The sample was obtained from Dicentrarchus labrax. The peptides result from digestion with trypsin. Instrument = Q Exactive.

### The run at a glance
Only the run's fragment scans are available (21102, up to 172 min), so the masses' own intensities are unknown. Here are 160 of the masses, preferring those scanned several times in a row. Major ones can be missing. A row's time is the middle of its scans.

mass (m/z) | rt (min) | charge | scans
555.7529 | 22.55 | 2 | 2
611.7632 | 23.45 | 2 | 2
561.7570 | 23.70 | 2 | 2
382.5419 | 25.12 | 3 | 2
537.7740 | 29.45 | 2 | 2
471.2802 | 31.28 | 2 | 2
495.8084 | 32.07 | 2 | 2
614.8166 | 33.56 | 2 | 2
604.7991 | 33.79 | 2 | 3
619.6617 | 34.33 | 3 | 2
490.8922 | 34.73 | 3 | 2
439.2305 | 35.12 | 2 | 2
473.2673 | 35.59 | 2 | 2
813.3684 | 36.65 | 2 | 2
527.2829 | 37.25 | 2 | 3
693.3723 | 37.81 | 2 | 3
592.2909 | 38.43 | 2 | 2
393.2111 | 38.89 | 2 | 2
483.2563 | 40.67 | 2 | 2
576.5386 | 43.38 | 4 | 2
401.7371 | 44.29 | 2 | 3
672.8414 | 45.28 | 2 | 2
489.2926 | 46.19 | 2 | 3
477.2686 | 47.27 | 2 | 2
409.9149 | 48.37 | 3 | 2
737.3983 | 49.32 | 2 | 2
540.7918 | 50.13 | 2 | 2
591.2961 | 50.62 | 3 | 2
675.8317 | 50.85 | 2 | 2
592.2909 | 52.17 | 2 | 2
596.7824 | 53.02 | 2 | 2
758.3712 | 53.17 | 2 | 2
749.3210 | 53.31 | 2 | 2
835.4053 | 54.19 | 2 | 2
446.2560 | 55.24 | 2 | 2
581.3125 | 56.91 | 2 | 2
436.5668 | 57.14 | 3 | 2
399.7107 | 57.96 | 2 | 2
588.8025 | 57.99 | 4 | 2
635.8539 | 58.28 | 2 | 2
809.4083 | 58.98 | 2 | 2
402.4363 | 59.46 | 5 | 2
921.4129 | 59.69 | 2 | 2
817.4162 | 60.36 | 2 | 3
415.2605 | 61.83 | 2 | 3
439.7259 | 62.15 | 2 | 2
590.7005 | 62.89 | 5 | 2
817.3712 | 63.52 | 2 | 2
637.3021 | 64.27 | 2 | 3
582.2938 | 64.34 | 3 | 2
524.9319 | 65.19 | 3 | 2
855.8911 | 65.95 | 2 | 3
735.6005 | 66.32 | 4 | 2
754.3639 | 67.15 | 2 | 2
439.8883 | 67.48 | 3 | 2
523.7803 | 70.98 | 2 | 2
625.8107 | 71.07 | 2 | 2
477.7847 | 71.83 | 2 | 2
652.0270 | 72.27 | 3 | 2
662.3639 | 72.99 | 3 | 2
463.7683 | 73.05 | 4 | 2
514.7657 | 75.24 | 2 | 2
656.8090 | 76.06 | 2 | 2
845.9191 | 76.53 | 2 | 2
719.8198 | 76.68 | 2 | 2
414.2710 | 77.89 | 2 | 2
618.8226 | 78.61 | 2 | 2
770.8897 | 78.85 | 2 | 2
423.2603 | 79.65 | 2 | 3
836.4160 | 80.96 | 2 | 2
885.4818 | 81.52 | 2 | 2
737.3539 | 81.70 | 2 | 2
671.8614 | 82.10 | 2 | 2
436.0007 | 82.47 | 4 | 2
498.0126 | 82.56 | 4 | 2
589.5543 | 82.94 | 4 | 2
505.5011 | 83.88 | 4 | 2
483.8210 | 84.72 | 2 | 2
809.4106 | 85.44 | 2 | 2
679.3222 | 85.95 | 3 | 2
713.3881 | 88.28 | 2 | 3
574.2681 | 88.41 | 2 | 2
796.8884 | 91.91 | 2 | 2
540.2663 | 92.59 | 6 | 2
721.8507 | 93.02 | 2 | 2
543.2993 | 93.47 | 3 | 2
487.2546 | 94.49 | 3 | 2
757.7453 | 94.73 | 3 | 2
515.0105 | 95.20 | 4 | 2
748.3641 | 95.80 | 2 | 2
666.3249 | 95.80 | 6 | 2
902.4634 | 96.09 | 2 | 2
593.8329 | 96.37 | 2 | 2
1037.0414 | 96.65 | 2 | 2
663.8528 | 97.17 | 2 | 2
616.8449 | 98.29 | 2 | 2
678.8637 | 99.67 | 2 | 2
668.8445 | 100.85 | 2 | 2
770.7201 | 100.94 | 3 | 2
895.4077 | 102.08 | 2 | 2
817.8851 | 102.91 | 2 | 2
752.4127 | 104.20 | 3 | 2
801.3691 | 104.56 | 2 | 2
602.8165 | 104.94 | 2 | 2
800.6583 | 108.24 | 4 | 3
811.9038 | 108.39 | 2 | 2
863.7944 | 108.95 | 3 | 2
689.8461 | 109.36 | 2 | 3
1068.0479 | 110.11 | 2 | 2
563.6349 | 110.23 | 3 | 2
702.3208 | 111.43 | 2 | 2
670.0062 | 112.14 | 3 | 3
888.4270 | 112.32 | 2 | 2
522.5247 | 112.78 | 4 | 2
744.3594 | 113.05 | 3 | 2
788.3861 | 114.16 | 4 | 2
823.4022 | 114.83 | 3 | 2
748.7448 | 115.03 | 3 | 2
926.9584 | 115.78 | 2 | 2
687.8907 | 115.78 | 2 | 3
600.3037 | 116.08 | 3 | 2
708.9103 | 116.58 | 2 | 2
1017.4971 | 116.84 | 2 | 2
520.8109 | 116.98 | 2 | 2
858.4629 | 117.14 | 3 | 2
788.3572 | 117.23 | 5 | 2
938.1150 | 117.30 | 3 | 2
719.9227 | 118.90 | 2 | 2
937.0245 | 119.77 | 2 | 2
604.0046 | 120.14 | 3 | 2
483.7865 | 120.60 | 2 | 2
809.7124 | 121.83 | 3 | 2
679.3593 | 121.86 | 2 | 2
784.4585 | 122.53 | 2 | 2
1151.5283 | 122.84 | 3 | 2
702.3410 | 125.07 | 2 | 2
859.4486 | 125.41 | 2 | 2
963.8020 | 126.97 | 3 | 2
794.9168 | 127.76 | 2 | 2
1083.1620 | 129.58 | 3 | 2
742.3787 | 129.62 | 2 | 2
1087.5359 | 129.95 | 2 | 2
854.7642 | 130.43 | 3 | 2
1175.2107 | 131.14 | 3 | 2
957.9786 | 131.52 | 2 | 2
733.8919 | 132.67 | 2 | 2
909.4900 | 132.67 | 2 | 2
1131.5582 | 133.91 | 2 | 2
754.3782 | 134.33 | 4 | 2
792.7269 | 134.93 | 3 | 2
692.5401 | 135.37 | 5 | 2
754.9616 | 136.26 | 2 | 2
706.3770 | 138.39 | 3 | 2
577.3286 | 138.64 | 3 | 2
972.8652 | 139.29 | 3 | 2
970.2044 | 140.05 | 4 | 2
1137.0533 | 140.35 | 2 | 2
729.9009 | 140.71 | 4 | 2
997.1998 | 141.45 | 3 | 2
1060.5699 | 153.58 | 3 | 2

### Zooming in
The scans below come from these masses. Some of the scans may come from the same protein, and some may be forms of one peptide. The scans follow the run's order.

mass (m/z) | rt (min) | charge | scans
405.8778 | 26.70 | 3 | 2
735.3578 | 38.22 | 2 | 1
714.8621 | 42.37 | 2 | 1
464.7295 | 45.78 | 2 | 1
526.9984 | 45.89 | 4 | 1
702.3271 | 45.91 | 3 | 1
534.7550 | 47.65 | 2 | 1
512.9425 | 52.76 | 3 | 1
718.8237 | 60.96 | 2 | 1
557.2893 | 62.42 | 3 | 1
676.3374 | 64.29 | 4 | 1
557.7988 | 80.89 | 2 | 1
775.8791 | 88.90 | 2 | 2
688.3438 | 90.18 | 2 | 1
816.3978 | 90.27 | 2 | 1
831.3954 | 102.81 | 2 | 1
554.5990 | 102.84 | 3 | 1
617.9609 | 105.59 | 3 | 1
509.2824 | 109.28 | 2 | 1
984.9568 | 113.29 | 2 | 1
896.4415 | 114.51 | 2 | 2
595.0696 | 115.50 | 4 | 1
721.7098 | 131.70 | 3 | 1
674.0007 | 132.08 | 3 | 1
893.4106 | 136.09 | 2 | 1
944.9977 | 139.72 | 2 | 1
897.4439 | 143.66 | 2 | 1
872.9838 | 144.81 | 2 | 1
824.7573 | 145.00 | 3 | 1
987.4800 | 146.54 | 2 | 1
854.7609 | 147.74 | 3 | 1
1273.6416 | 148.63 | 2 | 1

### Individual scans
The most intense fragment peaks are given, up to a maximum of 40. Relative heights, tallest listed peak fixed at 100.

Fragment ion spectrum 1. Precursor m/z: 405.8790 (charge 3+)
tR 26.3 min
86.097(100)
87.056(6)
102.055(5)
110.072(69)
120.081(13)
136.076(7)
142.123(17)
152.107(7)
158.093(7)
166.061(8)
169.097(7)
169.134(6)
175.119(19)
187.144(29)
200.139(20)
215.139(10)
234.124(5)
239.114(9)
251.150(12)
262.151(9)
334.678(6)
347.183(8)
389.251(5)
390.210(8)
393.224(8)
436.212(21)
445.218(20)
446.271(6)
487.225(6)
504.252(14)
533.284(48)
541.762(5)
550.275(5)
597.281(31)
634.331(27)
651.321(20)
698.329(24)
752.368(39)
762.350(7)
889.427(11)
Candidates: {"VNIHTFNQSR": 0.99}
Peak annotations:
86.097 → Imm-L/I
110.072 → Imm-H
752.368 → y6
436.212 → y7-H2O²⁺
445.218 → y7²⁺
651.321 → y5
175.119 → y1
504.252 → y4
120.081 → Imm-F
251.150 → internal IH
889.427 → y7
262.151 → y2
239.114 → internal HT
390.210 → y3
158.093 → y1-NH3
487.225 → y4-NH3
87.056 → Imm-N

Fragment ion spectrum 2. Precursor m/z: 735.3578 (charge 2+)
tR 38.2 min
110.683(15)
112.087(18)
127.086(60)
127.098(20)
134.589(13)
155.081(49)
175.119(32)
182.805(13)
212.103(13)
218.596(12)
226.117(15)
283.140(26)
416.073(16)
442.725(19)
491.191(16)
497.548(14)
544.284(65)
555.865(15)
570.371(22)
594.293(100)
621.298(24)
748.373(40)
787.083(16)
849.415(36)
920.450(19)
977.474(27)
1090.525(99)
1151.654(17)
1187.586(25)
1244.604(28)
Candidates: {"GPAGPP(ox)GATGFP(ox)GAAGR": 0.75}
Peak annotations:
594.293 → y13²⁺
1090.525 → y12
544.284 → y6
127.086 → a2
155.081 → b2
748.373 → y8
849.415 → y9
175.119 → y1
1244.604 → y14
977.474 → y11
283.140 → b4
1187.586 → y13
621.298 → b8
920.450 → y10
112.087 → Imm-R-NH3
226.117 → b3

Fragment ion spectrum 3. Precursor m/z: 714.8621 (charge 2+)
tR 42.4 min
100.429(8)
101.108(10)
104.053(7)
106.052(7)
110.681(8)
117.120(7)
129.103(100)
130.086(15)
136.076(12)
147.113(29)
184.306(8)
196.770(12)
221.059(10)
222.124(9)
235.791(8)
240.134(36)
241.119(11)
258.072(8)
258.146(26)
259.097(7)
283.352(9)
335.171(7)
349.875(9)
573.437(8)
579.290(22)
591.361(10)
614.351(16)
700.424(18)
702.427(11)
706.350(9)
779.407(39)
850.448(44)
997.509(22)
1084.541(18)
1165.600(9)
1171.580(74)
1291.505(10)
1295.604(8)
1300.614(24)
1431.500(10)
Candidates: {"KESSFATVTTAMR": 0.99}
Peak annotations:
1171.580 → y11
850.448 → y8
779.407 → y7
240.134 → b2-H2O
258.146 → b2
1300.614 → y12
579.290 → y5
997.509 → y9
1084.541 → y10
241.119 → b2-NH3
101.108 → a1
706.350 → parent-NH3²⁺
104.053 → Imm-M

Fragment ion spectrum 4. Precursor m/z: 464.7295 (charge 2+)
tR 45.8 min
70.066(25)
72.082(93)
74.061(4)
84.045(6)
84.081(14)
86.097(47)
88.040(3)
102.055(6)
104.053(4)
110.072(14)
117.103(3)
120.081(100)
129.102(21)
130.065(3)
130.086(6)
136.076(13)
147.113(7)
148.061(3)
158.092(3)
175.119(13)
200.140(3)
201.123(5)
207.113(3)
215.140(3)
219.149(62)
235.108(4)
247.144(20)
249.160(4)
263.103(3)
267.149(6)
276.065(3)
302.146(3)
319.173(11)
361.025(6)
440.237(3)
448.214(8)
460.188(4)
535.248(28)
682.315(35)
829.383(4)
Candidates: {"VFFSEGSR": 0.99}
Peak annotations:
120.081 → Imm-F
72.082 → Imm-V
219.149 → a2
682.315 → y6
535.248 → y5
247.144 → b2
175.119 → y1
319.173 → y3
448.214 → y4
84.045 → Imm-E-H2O
102.055 → Imm-E
829.383 → y7
235.108 → internal FS
207.113 → internal FS-CO
302.146 → y3-NH3
158.092 → y1-NH3

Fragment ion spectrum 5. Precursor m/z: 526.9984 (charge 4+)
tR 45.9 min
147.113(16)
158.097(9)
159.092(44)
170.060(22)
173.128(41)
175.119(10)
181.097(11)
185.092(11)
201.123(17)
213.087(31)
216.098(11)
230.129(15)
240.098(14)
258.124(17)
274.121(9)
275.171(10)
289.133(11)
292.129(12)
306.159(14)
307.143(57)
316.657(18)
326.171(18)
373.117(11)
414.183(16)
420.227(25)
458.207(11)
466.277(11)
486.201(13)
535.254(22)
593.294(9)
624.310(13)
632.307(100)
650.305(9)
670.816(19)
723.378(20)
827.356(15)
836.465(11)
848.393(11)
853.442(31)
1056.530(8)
Candidates: {"WATNPHHLVEQC(cam)PDIC(cam)K": 0.99}
Peak annotations:
632.307 → y5
307.143 → y2
159.092 → Imm-W
213.087 → internal PD
420.227 → y3
535.254 → y4
316.657 → y5²⁺
326.171 → internal PDI
258.124 → b2
147.113 → y1
414.183 → b7-NH3²⁺
230.129 → a2
827.356 → b7-NH3
486.201 → internal C(cam)PDI
289.133 → y2-H2O
373.117 → internal C(cam)PD
216.098 → internal TN
185.092 → internal PD-CO
274.121 → internal IC(cam)
593.294 → b10²⁺
1056.530 → b9

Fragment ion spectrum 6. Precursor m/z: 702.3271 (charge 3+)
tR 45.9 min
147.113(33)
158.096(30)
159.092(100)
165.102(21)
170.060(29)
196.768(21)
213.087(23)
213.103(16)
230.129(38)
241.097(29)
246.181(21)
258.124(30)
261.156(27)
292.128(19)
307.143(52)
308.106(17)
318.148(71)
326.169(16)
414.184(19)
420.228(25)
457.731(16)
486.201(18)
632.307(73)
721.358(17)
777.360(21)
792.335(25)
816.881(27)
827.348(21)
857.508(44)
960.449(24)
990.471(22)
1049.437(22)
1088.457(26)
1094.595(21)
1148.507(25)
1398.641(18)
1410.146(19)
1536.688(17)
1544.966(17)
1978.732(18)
The same neutral mass as scan 5, at another charge and at about the same time. Shared peaks include scan 5's b2, y1, y2, y3 and y5.
Candidates: {"WATNPHHLVEQC(cam)PDIC(cam)K": 0.99}
Peak annotations:
159.092 → Imm-W
632.307 → y5
307.143 → y2
230.129 → a2
147.113 → y1
258.124 → b2
816.881 → y13²⁺
792.335 → y6
420.228 → y3
1148.507 → y9
213.087 → internal PD
1049.437 → y8
777.360 → b13-NH3²⁺
827.348 → b7-NH3
414.184 → b7-NH3²⁺
486.201 → internal C(cam)PDI
1398.641 → y11
326.169 → internal PDI

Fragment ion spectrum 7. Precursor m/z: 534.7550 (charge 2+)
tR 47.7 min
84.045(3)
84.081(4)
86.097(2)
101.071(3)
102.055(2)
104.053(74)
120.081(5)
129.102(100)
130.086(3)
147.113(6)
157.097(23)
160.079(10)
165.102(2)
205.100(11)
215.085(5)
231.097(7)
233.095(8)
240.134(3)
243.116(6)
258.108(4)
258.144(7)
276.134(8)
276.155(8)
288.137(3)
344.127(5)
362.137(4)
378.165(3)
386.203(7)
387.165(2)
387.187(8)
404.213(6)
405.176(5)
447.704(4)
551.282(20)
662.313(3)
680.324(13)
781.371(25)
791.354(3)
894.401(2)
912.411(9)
Candidates: {"GVMTEFQEK": 0.99}
Peak annotations:
129.102 → a2
104.053 → Imm-M
781.371 → y6
157.097 → b2
551.282 → y4
680.324 → y5
205.100 → internal MT-CO
912.411 → y7
387.187 → y3-NH3
276.134 → internal FQ
276.155 → y2
233.095 → internal MT
258.144 → y2-H2O
386.203 → y3-H2O
231.097 → internal TE
404.213 → y3
147.113 → y1
405.176 → internal EFQ
215.085 → internal MT-H2O
120.081 → Imm-F
344.127 → internal MTE-H2O
258.108 → internal QE
447.704 → y7-H2O²⁺
84.081 → Imm-K-NH3
362.137 → internal MTE
130.086 → y1-NH3
662.313 → y5-H2O
84.045 → Imm-E-H2O
101.071 → Imm-Q
378.165 → internal TEF
288.137 → b3
894.401 → y7-H2O
387.165 → internal EFQ-H2O
102.055 → Imm-E

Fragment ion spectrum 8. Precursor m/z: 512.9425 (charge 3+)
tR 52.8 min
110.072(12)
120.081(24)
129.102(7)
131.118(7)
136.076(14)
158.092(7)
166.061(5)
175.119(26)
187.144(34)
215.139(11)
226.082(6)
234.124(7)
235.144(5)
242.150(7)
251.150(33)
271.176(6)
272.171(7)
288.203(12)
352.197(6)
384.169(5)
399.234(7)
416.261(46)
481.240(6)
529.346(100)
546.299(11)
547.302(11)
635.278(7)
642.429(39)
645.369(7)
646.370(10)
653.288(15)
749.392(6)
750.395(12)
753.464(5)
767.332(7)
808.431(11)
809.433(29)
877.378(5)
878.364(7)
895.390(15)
Candidates: {"LHTEGDNQLIQLR": 0.99}
Peak annotations:
529.346 → y4
416.261 → y3
642.429 → y5
251.150 → b2
175.119 → y1
895.390 → b8
653.288 → b6
110.072 → Imm-H
288.203 → y2
767.332 → b7
158.092 → y1-NH3
399.234 → y3-NH3
878.364 → b8-NH3
242.150 → internal QL
635.278 → b6-H2O
352.197 → b3
271.176 → y2-NH3
481.240 → b4
384.169 → b7²⁺
753.464 → y6-NH3
877.378 → b8-H2O

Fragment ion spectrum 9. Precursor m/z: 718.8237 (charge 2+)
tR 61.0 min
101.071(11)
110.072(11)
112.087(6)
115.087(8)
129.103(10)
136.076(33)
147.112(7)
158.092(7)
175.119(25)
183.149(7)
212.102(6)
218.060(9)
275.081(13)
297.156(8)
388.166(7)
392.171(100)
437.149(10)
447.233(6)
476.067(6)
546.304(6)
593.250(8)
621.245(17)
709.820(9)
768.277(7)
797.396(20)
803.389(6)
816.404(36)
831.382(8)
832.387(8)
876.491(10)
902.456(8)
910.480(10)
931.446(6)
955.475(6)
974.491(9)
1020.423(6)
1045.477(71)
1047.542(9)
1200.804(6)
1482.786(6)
Candidates: {"C(pyrocam)TGYRPIVDGC(cam)R": 0.35}
Peak annotations:
392.171 → y3
1045.477 → b9
816.404 → y7
136.076 → Imm-Y
175.119 → y1
621.245 → b5
218.060 → internal GC(cam)
709.820 → parent-H2O²⁺
832.387 → b7 13C
593.250 → a5
831.382 → b7
158.092 → y1-NH3
803.389 → a7
112.087 → Imm-R-NH3
955.475 → y8-NH3

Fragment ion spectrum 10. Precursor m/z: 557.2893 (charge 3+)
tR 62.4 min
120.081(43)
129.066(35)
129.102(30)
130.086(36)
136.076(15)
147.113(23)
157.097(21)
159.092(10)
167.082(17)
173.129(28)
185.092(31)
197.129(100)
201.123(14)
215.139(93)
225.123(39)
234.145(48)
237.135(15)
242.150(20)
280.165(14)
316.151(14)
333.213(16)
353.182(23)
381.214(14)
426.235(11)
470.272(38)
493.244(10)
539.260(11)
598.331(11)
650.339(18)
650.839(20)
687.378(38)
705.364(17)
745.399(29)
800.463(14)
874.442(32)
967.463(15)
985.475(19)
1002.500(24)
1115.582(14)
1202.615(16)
Candidates: {"EIQPSLQEFQHVSK": 0.99}
Peak annotations:
215.139 → a2
234.145 → y2
120.081 → Imm-F
225.123 → b2-H2O
470.272 → y4
130.086 → y1-NH3
874.442 → y7
185.092 → internal PS
129.102 → y1-H2O
745.399 → y6
173.129 → internal SL-CO
1002.500 → y8
147.113 → y1
353.182 → b3-H2O
157.097 → internal PS-CO
650.839 → y11²⁺ 13C
242.150 → internal IQ
985.475 → y8-NH3
650.339 → y11²⁺
705.364 → y12-H2O²⁺
167.082 → internal PS-H2O
333.213 → y3
1202.615 → y10
237.135 → internal HV
1115.582 → y9
201.123 → internal SL
598.331 → y5
426.235 → internal IQPS
493.244 → y8-NH3²⁺

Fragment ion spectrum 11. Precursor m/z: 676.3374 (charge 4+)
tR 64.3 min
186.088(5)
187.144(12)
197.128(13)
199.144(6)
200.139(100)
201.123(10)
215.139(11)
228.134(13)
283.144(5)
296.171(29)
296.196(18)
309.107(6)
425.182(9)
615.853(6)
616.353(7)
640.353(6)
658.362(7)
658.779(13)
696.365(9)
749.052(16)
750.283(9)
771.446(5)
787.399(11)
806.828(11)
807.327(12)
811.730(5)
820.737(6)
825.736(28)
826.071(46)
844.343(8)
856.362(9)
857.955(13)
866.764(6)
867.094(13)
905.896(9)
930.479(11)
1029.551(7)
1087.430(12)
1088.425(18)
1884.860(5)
Candidates: {"NIDDGTTDRPYSHALVAGIDRYPR": 0.90}
Peak annotations:
200.139 → a2
826.071 → y22³⁺ 13C
296.171 → y4²⁺
825.736 → y22³⁺
749.052 → y20³⁺
228.134 → b2
857.955 → y15²⁺
930.479 → y8-NH3
787.399 → y21³⁺
696.365 → y18³⁺
1029.551 → y9-NH3
616.353 → y11²⁺ 13C
615.853 → y11²⁺

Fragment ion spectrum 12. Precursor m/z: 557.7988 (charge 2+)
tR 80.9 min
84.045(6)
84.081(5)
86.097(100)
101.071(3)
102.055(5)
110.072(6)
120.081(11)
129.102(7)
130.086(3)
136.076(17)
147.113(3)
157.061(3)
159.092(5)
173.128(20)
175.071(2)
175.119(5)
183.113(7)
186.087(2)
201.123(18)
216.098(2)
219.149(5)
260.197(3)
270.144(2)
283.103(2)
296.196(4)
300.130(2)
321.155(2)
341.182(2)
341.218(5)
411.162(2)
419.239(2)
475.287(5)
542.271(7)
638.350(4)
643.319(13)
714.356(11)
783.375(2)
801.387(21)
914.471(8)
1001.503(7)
Candidates: {"ISLSATGFYR": 0.99}
Peak annotations:
86.097 → Imm-L/I
801.387 → y7
173.128 → a2
201.123 → b2
136.076 → Imm-Y
643.319 → y5
714.356 → y6
120.081 → Imm-F
914.471 → y8
1001.503 → y9
542.271 → y4
183.113 → b2-H2O
175.119 → y1
296.196 → b3-H2O
321.155 → y2-NH3
783.375 → y7-H2O

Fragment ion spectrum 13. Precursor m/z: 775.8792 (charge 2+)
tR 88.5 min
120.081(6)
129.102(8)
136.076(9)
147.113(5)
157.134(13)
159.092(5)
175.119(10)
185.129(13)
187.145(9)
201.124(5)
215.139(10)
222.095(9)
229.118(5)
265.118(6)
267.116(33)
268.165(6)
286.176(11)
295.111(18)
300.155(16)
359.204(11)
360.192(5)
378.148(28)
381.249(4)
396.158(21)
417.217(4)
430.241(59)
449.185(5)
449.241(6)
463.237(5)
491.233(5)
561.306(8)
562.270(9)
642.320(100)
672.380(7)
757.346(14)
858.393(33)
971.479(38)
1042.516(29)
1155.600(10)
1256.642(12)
Candidates: {"MYTLALTDPDAPSR": 0.99}
Peak annotations:
642.320 → y6
430.241 → y4
971.479 → y9
858.393 → y8
267.116 → a2
1042.516 → y10
378.148 → b3-H2O
396.158 → b3
295.111 → b2
757.346 → y7
185.129 → internal LA
157.134 → internal LA-CO
1256.642 → y12
286.176 → internal TLA
359.204 → y3
175.119 → y1
215.139 → internal TL
1155.600 → y11
562.270 → b5-H2O
136.076 → Imm-Y
187.145 → internal TL-CO
265.118 → internal YT
449.241 → internal YTLA
268.165 → internal TLA-H2O
491.233 → b4-H2O

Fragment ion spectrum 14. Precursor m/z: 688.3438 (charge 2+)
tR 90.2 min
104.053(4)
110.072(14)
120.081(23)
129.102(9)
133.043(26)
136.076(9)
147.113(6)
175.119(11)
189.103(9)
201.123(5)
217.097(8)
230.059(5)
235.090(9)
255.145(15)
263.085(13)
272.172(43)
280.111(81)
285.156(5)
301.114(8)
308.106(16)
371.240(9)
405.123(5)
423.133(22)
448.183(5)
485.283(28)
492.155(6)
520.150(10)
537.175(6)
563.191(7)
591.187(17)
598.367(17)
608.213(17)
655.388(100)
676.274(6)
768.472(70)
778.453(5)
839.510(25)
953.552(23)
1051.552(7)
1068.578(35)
Candidates: {"C(cam)FDNALGINVPR": 0.99}
Peak annotations:
655.388 → y6
280.111 → a2
768.472 → y7
272.172 → y2
1068.578 → y10
485.283 → y4
133.043 → a1
839.510 → y8
120.081 → Imm-F
953.552 → y9
423.133 → b3
591.187 → b5-NH3
608.213 → b5
598.367 → y5
308.106 → b2
255.145 → y2-NH3
175.119 → y1
520.150 → b4-NH3
371.240 → y3
301.114 → internal DNA
1051.552 → y10-NH3
537.175 → b4
405.123 → b3-H2O
285.156 → internal GIN
448.183 → internal FDNA

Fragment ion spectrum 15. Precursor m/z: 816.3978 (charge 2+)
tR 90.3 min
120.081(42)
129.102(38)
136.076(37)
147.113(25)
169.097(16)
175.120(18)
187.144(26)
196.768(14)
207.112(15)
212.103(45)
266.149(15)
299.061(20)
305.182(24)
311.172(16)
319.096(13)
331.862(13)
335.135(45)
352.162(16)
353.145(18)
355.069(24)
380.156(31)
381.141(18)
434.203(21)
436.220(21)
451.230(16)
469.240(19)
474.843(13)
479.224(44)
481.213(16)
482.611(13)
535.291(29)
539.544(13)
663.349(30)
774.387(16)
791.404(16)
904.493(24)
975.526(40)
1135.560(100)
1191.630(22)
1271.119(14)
Candidates: {"EGPNVC(cam)ALQQVMGTK": 0.99}
Peak annotations:
1135.560 → y10
212.103 → internal PN
479.224 → b5-H2O
975.526 → y9
129.102 → y1-H2O
380.156 → b4-H2O
663.349 → y6
535.291 → y5
147.113 → y1
305.182 → y3
904.493 → y8
436.220 → y4
381.141 → b4-NH3
774.387 → y7-NH3
791.404 → y7
311.172 → internal PNV

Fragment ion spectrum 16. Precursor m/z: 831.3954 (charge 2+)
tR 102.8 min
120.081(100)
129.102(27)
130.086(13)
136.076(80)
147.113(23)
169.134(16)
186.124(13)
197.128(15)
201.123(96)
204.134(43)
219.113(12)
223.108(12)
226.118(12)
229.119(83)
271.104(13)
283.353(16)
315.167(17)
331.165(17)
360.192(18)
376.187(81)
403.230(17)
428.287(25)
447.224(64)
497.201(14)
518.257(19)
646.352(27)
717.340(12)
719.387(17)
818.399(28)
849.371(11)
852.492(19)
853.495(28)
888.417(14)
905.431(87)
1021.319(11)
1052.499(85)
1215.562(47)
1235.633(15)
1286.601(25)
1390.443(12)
Candidates: {"DIFAYFSGDKDAQGK": 0.99}
Peak annotations:
120.081 → Imm-F
201.123 → a2
905.431 → y9
1052.499 → y10
229.119 → b2
376.187 → b3
136.076 → Imm-Y
447.224 → b4
1215.562 → y11
204.134 → y2
818.399 → y8
129.102 → y1-H2O
646.352 → y6
1286.601 → y12
147.113 → y1
518.257 → y5
403.230 → y4
315.167 → y3-NH3
186.124 → y2-H2O
130.086 → y1-NH3
219.113 → internal FA
717.340 → y13²⁺

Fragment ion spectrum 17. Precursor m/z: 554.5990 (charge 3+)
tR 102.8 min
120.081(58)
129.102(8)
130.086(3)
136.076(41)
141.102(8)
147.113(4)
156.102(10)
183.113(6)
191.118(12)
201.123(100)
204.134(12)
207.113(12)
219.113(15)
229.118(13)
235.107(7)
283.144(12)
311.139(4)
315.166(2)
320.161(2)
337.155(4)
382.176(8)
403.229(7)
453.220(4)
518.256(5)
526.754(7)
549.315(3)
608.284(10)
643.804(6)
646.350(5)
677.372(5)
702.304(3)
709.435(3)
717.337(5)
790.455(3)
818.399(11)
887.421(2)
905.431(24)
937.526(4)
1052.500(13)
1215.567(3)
The same neutral mass as scan 16, at another charge and at about the same time. Recurring here: scan 16's y4, y5, y6, y8, y9, y10, y11 and y13²⁺.
Candidates: {"DIFAYFSGDKDAQGK": 0.99}
Peak annotations:
201.123 → a2
120.081 → Imm-F
136.076 → Imm-Y
905.431 → y9
219.113 → internal FA
1052.500 → y10
229.118 → b2
191.118 → internal FA-CO
283.144 → internal YF-CO
207.113 → internal AY-CO
204.134 → y2
818.399 → y8
608.284 → y11²⁺
382.176 → internal FAY
129.102 → y1-H2O
526.754 → y10²⁺
403.229 → y4
235.107 → internal AY
643.804 → y12²⁺
646.350 → y6
717.337 → y13²⁺
518.256 → y5
453.220 → y9²⁺
147.113 → y1
311.139 → internal YF
1215.567 → y11
130.086 → y1-NH3
315.166 → y3-NH3
887.421 → y9-H2O

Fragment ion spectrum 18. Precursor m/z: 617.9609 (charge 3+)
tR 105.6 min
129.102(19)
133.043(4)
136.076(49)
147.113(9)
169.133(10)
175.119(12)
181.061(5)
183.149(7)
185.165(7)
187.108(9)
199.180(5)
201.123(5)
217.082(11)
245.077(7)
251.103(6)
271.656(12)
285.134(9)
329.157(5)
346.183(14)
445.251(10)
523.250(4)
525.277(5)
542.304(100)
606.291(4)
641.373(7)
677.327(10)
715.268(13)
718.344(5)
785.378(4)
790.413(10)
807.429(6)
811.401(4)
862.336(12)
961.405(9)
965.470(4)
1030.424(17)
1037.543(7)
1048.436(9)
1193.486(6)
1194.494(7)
Candidates: {"DEDAFHFVSYVPVNGR": 0.99}
Peak annotations:
542.304 → y5
136.076 → Imm-Y
1030.424 → b9-H2O
346.183 → y3
715.268 → b6
271.656 → y5²⁺
862.336 → b7
175.119 → y1
217.082 → a2
445.251 → y4
961.405 → b8
187.108 → internal VS
1048.436 → b9
285.134 → internal FH
1194.494 → b10-H2O 13C
245.077 → b2
641.373 → y6
1193.486 → b10-H2O
251.103 → internal SY
329.157 → y3-NH3
525.277 → y5-NH3

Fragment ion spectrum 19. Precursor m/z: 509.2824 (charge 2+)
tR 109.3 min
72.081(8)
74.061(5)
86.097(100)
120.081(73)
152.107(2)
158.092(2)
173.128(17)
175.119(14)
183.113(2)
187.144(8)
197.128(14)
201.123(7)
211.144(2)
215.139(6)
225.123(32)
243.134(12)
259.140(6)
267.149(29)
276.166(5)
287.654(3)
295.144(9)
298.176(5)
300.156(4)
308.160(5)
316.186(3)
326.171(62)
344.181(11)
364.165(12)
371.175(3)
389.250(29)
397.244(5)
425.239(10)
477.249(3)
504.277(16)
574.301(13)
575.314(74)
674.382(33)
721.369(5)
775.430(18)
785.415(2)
Candidates: {"(ac)-SLTVADLTR": 0.99}
Peak annotations:
86.097 → Imm-L/I
575.314 → y5
326.171 → b3-H2O
674.382 → y6
225.123 → b2-H2O
389.250 → y3
775.430 → y7
173.128 → internal TV-CO
504.277 → y4
175.119 → y1
243.134 → b2
344.181 → b3
425.239 → b4-H2O
72.081 → Imm-V
201.123 → internal TV
259.140 → y2-NH3
215.139 → a2
74.061 → Imm-T
276.166 → y2
300.156 → internal ADL
316.186 → a3
183.113 → internal TV-H2O
158.092 → y1-NH3
Probably co-isolated: FFFPLC(cam)GK [z=2] - b2 295.144, y3 364.165, y4 477.249, y5 574.301, y6 721.369

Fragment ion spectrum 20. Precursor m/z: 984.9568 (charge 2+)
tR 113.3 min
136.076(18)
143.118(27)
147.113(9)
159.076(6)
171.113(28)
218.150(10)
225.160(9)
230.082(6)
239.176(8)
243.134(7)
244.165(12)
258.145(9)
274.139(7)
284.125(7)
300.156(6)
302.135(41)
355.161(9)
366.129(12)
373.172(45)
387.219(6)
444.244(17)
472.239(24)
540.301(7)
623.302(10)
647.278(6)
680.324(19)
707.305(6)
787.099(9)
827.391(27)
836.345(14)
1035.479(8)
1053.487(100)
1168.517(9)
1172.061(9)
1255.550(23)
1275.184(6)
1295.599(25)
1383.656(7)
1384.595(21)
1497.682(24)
Candidates: {"AVSDVLESDPEFGFEEAK": 0.99}
Peak annotations:
1053.487 → y9
373.172 → b4
302.135 → internal VSD
171.113 → b2
827.391 → y7
143.118 → a2
1497.682 → y13
472.239 → b5
1255.550 → y11
1384.595 → y12
680.324 → y6
444.244 → a5
218.150 → y2
623.302 → y5
1168.517 → y10
355.161 → b4-H2O
147.113 → y1
258.145 → b3
1035.479 → y9-H2O
284.125 → internal VSD-H2O
243.134 → internal LE
707.305 → internal PEFGFE

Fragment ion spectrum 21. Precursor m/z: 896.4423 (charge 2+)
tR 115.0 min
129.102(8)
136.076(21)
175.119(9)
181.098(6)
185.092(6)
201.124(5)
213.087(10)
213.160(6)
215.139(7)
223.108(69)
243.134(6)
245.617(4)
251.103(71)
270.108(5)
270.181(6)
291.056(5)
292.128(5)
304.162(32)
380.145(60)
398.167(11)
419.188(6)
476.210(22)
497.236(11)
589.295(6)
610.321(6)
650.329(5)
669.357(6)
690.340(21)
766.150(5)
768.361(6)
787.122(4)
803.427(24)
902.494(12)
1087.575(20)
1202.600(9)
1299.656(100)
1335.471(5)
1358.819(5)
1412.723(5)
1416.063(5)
Candidates: not identified

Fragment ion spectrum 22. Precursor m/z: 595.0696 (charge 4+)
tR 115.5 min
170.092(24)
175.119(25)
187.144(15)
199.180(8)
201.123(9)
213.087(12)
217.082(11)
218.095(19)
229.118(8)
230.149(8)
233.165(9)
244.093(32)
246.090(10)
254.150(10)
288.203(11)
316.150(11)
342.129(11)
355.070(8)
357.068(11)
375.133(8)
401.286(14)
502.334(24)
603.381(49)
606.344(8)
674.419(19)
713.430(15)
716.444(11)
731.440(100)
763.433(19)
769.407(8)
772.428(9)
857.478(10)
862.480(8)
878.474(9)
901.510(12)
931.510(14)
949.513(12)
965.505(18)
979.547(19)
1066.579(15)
Candidates: {"NMGTLFGLGLGLHSPLYTETKK": 0.90}
Peak annotations:
218.095 → a2
979.547 → y8
1066.579 → y9
246.090 → b2
857.478 → y16²⁺
772.428 → y14²⁺
769.407 → y6
606.344 → y5

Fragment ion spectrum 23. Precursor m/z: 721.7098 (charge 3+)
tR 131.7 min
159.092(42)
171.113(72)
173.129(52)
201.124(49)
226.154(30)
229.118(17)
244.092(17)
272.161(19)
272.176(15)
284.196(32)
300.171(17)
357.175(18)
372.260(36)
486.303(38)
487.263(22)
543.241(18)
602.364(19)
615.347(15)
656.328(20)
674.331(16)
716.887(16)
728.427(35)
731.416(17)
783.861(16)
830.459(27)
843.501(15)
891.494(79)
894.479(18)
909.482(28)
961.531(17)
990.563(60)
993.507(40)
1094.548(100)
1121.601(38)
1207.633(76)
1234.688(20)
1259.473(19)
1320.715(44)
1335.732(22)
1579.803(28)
Candidates: {"GIIWNEDTLMVYLENPKK": 0.99}
Peak annotations:
891.494 → y7
171.113 → b2
990.563 → y8
159.092 → Imm-W
1121.601 → y9
486.303 → y4
372.260 → y3
728.427 → y6
284.196 → b3
226.154 → internal PK
1579.803 → y13
1335.732 → y11
1234.688 → y10
357.175 → internal LEN
244.092 → internal NE
300.171 → internal IW
615.347 → y5
272.176 → internal IW-CO
Probably co-isolated: GILSGTSDLLLTFDEAEVRK [z=3] - y5 602.364, y9 1094.548, y10 1207.633, y11 1320.715

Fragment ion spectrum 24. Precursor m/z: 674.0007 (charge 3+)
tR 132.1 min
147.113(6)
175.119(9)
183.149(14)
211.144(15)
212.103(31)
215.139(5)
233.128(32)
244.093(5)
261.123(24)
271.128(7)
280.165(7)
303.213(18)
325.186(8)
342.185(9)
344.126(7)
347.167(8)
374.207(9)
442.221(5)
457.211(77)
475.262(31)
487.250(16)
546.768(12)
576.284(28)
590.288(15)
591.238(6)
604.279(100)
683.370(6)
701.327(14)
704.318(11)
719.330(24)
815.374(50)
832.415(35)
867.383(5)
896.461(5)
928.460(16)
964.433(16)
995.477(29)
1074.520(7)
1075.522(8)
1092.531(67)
Candidates: no peptide assigned

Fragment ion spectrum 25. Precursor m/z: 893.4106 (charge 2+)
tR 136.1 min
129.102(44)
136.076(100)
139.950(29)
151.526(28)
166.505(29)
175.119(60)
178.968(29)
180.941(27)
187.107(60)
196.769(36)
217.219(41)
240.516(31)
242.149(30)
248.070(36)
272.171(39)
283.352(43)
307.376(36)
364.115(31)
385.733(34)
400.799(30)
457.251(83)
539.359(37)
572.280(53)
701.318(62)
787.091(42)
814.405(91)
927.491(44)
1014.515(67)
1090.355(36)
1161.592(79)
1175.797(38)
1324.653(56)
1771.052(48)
Candidates: {"DVSC(cam)YFSLLEDGQPR": 0.99}
Peak annotations:
136.076 → Imm-Y
814.405 → y7
457.251 → y4
1161.592 → y10
1014.515 → y9
701.318 → y6
175.119 → y1
187.107 → a2
1324.653 → y11
572.280 → y5
927.491 → y8
272.171 → y2
248.070 → internal SC(cam)

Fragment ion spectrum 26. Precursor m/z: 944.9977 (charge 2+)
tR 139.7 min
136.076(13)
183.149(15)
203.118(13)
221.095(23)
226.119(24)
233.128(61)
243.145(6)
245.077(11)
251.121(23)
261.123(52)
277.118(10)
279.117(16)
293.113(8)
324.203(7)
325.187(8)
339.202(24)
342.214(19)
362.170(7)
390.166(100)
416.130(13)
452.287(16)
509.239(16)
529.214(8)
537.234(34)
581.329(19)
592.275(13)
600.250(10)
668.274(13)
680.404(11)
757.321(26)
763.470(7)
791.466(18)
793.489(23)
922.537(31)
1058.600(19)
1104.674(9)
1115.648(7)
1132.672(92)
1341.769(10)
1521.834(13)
Candidates: {"KNVPQLLEPIPYEFMA": 0.99}
Peak annotations:
390.166 → internal PYE
1132.672 → b10
537.234 → internal PYEF
922.537 → b8
757.321 → y6
226.119 → b2-NH3
339.202 → internal PQL
221.095 → y2
793.489 → b7
581.329 → internal PQLLE
342.214 → b3
452.287 → internal PQLL
668.274 → internal PYEFM
136.076 → Imm-Y
1521.834 → b13
680.404 → b6
1104.674 → a10
325.187 → b3-NH3
1115.648 → b10-NH3
324.203 → b3-H2O
243.145 → b2

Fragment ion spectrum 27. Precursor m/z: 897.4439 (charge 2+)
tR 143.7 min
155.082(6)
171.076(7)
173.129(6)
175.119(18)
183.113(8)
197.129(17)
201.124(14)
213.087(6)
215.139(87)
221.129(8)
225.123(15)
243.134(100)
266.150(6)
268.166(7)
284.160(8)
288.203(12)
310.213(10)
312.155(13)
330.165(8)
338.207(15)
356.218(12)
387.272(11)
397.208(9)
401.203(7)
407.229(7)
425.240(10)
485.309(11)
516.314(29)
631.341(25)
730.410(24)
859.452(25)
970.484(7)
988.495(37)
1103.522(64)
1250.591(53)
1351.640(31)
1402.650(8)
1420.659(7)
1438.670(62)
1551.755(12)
Candidates: {"ELISTFDEEVDEVLR": 0.99}
Peak annotations:
243.134 → b2
215.139 → a2
1103.522 → y9
1438.670 → y12
1250.591 → y10
988.495 → y8
1351.640 → y11
516.314 → y4
631.341 → y5
859.452 → y7
730.410 → y6
175.119 → y1
225.123 → b2-H2O
338.207 → b3-H2O
201.124 → internal IS
288.203 → y2
356.218 → b3
1551.755 → y13
387.272 → y3
425.240 → b4-H2O
183.113 → internal IS-H2O
970.484 → y8-H2O
1420.659 → y12-H2O
173.129 → internal IS-CO

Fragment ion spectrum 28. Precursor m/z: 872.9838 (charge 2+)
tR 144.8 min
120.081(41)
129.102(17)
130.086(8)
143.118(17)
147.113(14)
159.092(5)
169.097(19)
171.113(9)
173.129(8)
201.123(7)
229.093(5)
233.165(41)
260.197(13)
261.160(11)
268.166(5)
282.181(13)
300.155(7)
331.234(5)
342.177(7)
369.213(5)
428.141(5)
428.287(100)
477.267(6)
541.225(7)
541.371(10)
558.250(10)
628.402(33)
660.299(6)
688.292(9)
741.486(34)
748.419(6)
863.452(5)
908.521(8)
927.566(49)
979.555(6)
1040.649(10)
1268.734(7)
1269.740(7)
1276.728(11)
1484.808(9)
Candidates: {"IFN(deam)TNNLWISLPAIK": 0.80, "IFNTN(deam)NLWISLPAIK": 0.10, "IFNTNN(deam)LWISLPAIK": 0.05}
Peak annotations under the best match:
428.287 → y4
927.566 → y8
120.081 → Imm-F
233.165 → a2
741.486 → y7
628.402 → y6
169.097 → internal PA
129.102 → y1-H2O
147.113 → y1
260.197 → y2
282.181 → internal LPA
261.160 → b2
1040.649 → y9
541.371 → y5
688.292 → b6-NH3
1484.808 → y13
130.086 → y1-NH3
173.129 → internal IS-CO
201.123 → internal IS
342.177 → internal NNL
1269.740 → y11 13C
1268.734 → y11
331.234 → y3
369.213 → internal SLPA
159.092 → Imm-W
229.093 → internal NN

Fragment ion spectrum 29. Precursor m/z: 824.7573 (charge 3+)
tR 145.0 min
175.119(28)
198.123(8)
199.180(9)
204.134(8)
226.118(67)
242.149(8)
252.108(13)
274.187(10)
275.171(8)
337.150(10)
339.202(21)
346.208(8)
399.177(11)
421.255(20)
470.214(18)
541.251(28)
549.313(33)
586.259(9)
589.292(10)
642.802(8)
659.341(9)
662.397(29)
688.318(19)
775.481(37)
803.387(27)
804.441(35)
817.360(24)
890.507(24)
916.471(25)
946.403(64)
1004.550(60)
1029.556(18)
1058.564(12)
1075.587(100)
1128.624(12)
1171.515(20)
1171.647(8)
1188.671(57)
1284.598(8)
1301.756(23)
Candidates: {"GGHFAAFEEPQLLANDLIQFVR": 0.99}
Peak annotations:
1075.587 → y9
226.118 → internal PQ
946.403 → b9
1004.550 → y8
1188.671 → y10
775.481 → y6
549.313 → y4
662.397 → y5
175.119 → y1
541.251 → b6
817.360 → b8
890.507 → y7
1301.756 → y11
339.202 → internal PQL
421.255 → y3
1171.515 → b11
688.318 → b7
470.214 → b5
252.108 → b3
1058.564 → y9-NH3
399.177 → b4
274.187 → y2
586.259 → b11²⁺
1284.598 → b12
198.123 → internal PQ-CO
642.802 → b12²⁺
242.149 → internal QL
1171.647 → y10-NH3

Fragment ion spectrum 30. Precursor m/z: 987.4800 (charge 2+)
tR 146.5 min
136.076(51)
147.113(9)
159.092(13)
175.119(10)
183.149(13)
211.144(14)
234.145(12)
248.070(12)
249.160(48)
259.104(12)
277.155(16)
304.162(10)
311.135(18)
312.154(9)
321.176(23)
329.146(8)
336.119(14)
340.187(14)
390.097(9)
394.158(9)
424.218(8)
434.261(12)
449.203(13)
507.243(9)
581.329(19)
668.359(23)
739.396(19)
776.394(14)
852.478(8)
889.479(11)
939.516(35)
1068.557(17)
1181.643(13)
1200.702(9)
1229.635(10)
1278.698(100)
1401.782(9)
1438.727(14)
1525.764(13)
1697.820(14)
Candidates: {"LYGDSC(cam)PLESLASFLSSK": 0.99}
Peak annotations:
1278.698 → y12
136.076 → Imm-Y
249.160 → a2
939.516 → y9
321.176 → y3
668.359 → y6
581.329 → y5
739.396 → y7
1068.557 → y10
277.155 → b2
336.119 → internal YGD
340.187 → internal PLE
1438.727 → y13
1697.820 → y16
211.144 → internal PL
183.149 → internal PL-CO
449.203 → b4
1181.643 → y11
1525.764 → y14
248.070 → internal SC(cam)
434.261 → y4
234.145 → y2
147.113 → y1
852.478 → y8

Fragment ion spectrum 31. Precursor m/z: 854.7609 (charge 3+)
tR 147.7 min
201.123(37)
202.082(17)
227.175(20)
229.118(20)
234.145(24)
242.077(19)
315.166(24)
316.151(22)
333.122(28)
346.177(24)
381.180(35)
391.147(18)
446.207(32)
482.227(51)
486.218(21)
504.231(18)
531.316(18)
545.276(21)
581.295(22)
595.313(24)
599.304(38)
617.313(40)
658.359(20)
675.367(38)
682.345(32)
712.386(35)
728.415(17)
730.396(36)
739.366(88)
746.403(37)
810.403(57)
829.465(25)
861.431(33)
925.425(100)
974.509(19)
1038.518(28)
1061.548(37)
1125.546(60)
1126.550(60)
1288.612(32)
Candidates: {"TSSDLLLVMSNLYSLDAGSLTM(ox)SK": 0.99}
Peak annotations:
925.425 → y9
739.366 → y7
1126.550 → y11 13C
1125.546 → y11
810.403 → y8
482.227 → y4
617.313 → b6
675.367 → y7-CH4SO
599.304 → b6-H2O
201.123 → internal SL
1061.548 → y11-CH4SO
746.403 → y8-CH4SO
730.396 → b7
381.180 → y3
712.386 → b7-H2O
861.431 → y9-CH4SO
446.207 → internal MSNL
682.345 → y6
1288.612 → y12
333.122 → internal MSN
1038.518 → y10
829.465 → b8
234.145 → y2
595.313 → y5
315.166 → internal SNL
316.151 → internal SDL
486.218 → b5-H2O
227.175 → internal LL
229.118 → internal DL
974.509 → y10-CH4SO
504.231 → b5
391.147 → b4
531.316 → y5-CH4SO
202.082 → internal SN

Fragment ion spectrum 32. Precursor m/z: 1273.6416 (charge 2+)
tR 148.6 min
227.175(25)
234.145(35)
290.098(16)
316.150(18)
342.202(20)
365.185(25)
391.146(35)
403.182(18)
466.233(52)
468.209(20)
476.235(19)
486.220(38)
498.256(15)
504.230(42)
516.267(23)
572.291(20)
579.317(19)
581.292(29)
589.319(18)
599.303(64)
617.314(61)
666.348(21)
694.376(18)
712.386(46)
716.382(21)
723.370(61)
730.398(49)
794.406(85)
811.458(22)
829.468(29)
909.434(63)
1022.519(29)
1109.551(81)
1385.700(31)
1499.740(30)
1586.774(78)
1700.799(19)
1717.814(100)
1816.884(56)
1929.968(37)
Compared with scan 31, this peptide measures about 15.99 Da lighter. Shared peaks include that scan's b4, b5, b6, b7, b8 and y2. Shifted by that mass: that scan's y3 to 365.185, y4 to 466.233, y5 to 579.317, y6 to 666.348, y7 to 723.370.
Candidates: {"TSSDLLLVMSNLYSLDAGSLTMSK": 0.99}
Peak annotations:
1717.814 → y16
794.406 → y8
1109.551 → y11
1586.774 → y15
599.303 → b6-H2O
909.434 → y9
723.370 → y7
617.314 → b6
1816.884 → y17
466.233 → y4
730.398 → b7
712.386 → b7-H2O
504.230 → b5
486.220 → b5-H2O
1929.968 → y18
234.145 → y2
391.146 → b4
1385.700 → y13
1499.740 → y14
829.468 → b8
1022.519 → y10
227.175 → internal LL
365.185 → y3
811.458 → b8-H2O
666.348 → y6
342.202 → internal DLL
579.317 → y5
1700.799 → y16-NH3
476.235 → a5
403.182 → internal SSDL
316.150 → internal SDL
589.319 → a6
290.098 → internal SSD

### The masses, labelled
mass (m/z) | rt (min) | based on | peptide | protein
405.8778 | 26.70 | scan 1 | VNIHTFNQSR | UTP--glucose-1-phosphate uridylyltransferase (A0A8P4GLJ1)
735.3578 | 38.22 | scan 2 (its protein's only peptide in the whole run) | GPAGPP(ox)GATGFP(ox)GAAGR (uncertain) | col1a1a, if the peptide is right (rests on one peptide)
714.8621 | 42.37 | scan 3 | KESSFATVTTAMR | Xanthine dehydrogenase/oxidase (A0A8C4IQP1)
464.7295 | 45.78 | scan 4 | VFFSEGSR | Xanthine dehydrogenase/oxidase (A0A8C4IQP1)
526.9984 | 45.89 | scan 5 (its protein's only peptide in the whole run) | WATNPHHLVEQC(cam)PDIC(cam)K | SYPL1 (rests on one peptide)
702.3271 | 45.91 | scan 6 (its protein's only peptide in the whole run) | WATNPHHLVEQC(cam)PDIC(cam)K | SYPL1 (rests on one peptide)
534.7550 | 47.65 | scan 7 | GVMTEFQEK | UTP--glucose-1-phosphate uridylyltransferase (A0A8P4GLJ1)
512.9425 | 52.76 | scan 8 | LHTEGDNQLIQLR | malate synthase (A0A8C4DS55)
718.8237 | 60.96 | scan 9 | C(pyrocam)TGYRPIVDGC(cam)R (only a guess) | Xanthine dehydrogenase/oxidase (A0A8C4IQP1), if the peptide is right
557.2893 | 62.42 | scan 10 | EIQPSLQEFQHVSK | Xanthine dehydrogenase/oxidase (A0A8C4IQP1)
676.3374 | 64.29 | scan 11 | NIDDGTTDRPYSHALVAGIDRYPR | rpl27
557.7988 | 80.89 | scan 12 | ISLSATGFYR | Xanthine dehydrogenase/oxidase (A0A8C4IQP1)
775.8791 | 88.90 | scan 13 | MYTLALTDPDAPSR | Phosphatidylethanolamine binding protein 1 (A0A8C4HJV6)
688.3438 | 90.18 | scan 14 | C(cam)FDNALGINVPR | a variant or close relative of UTP--glucose-1-phosphate uridylyltransferase (A0A8P4GLJ1)
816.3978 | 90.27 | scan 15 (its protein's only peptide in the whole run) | EGPNVC(cam)ALQQVMGTK | postna (rests on one peptide)
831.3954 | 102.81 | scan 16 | DIFAYFSGDKDAQGK | txndc17
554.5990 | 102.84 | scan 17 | DIFAYFSGDKDAQGK | txndc17
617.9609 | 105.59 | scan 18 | DEDAFHFVSYVPVNGR | uchl5
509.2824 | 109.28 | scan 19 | (ac)-SLTVADLTR | UTP--glucose-1-phosphate uridylyltransferase (A0A8P4GLJ1)
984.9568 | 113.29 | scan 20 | AVSDVLESDPEFGFEEAK | pank4
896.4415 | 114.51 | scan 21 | unknown | -
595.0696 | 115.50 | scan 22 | NMGTLFGLGLGLHSPLYTETKK | a variant or close relative of g6pc1a.1
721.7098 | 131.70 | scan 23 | GIIWNEDTLMVYLENPKK | a variant or close relative of Cytochrome c domain-containing protein (A0A8P4GSW3)
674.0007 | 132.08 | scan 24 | unknown | -
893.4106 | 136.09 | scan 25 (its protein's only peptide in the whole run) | DVSC(cam)YFSLLEDGQPR | Diacylglycerol kinase (A0A8C4HH78) (rests on one peptide)
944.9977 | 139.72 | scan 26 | KNVPQLLEPIPYEFMA | rpl21
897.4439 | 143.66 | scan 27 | ELISTFDEEVDEVLR | malate synthase (A0A8C4DS55)
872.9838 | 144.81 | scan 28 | IFN(deam)TNNLWISLPAIK (site uncertain) | UTP--glucose-1-phosphate uridylyltransferase (A0A8P4GLJ1)
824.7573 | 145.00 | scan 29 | GGHFAAFEEPQLLANDLIQFVR | ephx5
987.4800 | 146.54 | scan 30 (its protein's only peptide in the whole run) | LYGDSC(cam)PLESLASFLSSK | man2c1 (rests on one peptide)
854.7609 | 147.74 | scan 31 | TSSDLLLVMSNLYSLDAGSLTM(ox)SK | UTP--glucose-1-phosphate uridylyltransferase (A0A8P4GLJ1)
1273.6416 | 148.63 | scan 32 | TSSDLLLVMSNLYSLDAGSLTMSK | UTP--glucose-1-phosphate uridylyltransferase (A0A8P4GLJ1)

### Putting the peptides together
- Scans 1, 7, 14, 19, 28, 31 and 32: 6 peptides of UTP--glucose-1-phosphate uridylyltransferase (LOC127355046, A0A8P4GLJ1) or of its close relatives.
- Scans 3, 4, 10 and 12: 4 peptides of Xanthine dehydrogenase/oxidase (A0A8C4IQP1). These scans cover residues 433-453, 560-573 and 1135-1144 of its 1339 residues. Scan 9 may belong here too.
- Scans 8 and 27: 2 peptides of malate synthase (A0A8C4DS55). These scans cover residues 43-57 and 389-401 of its 553 residues.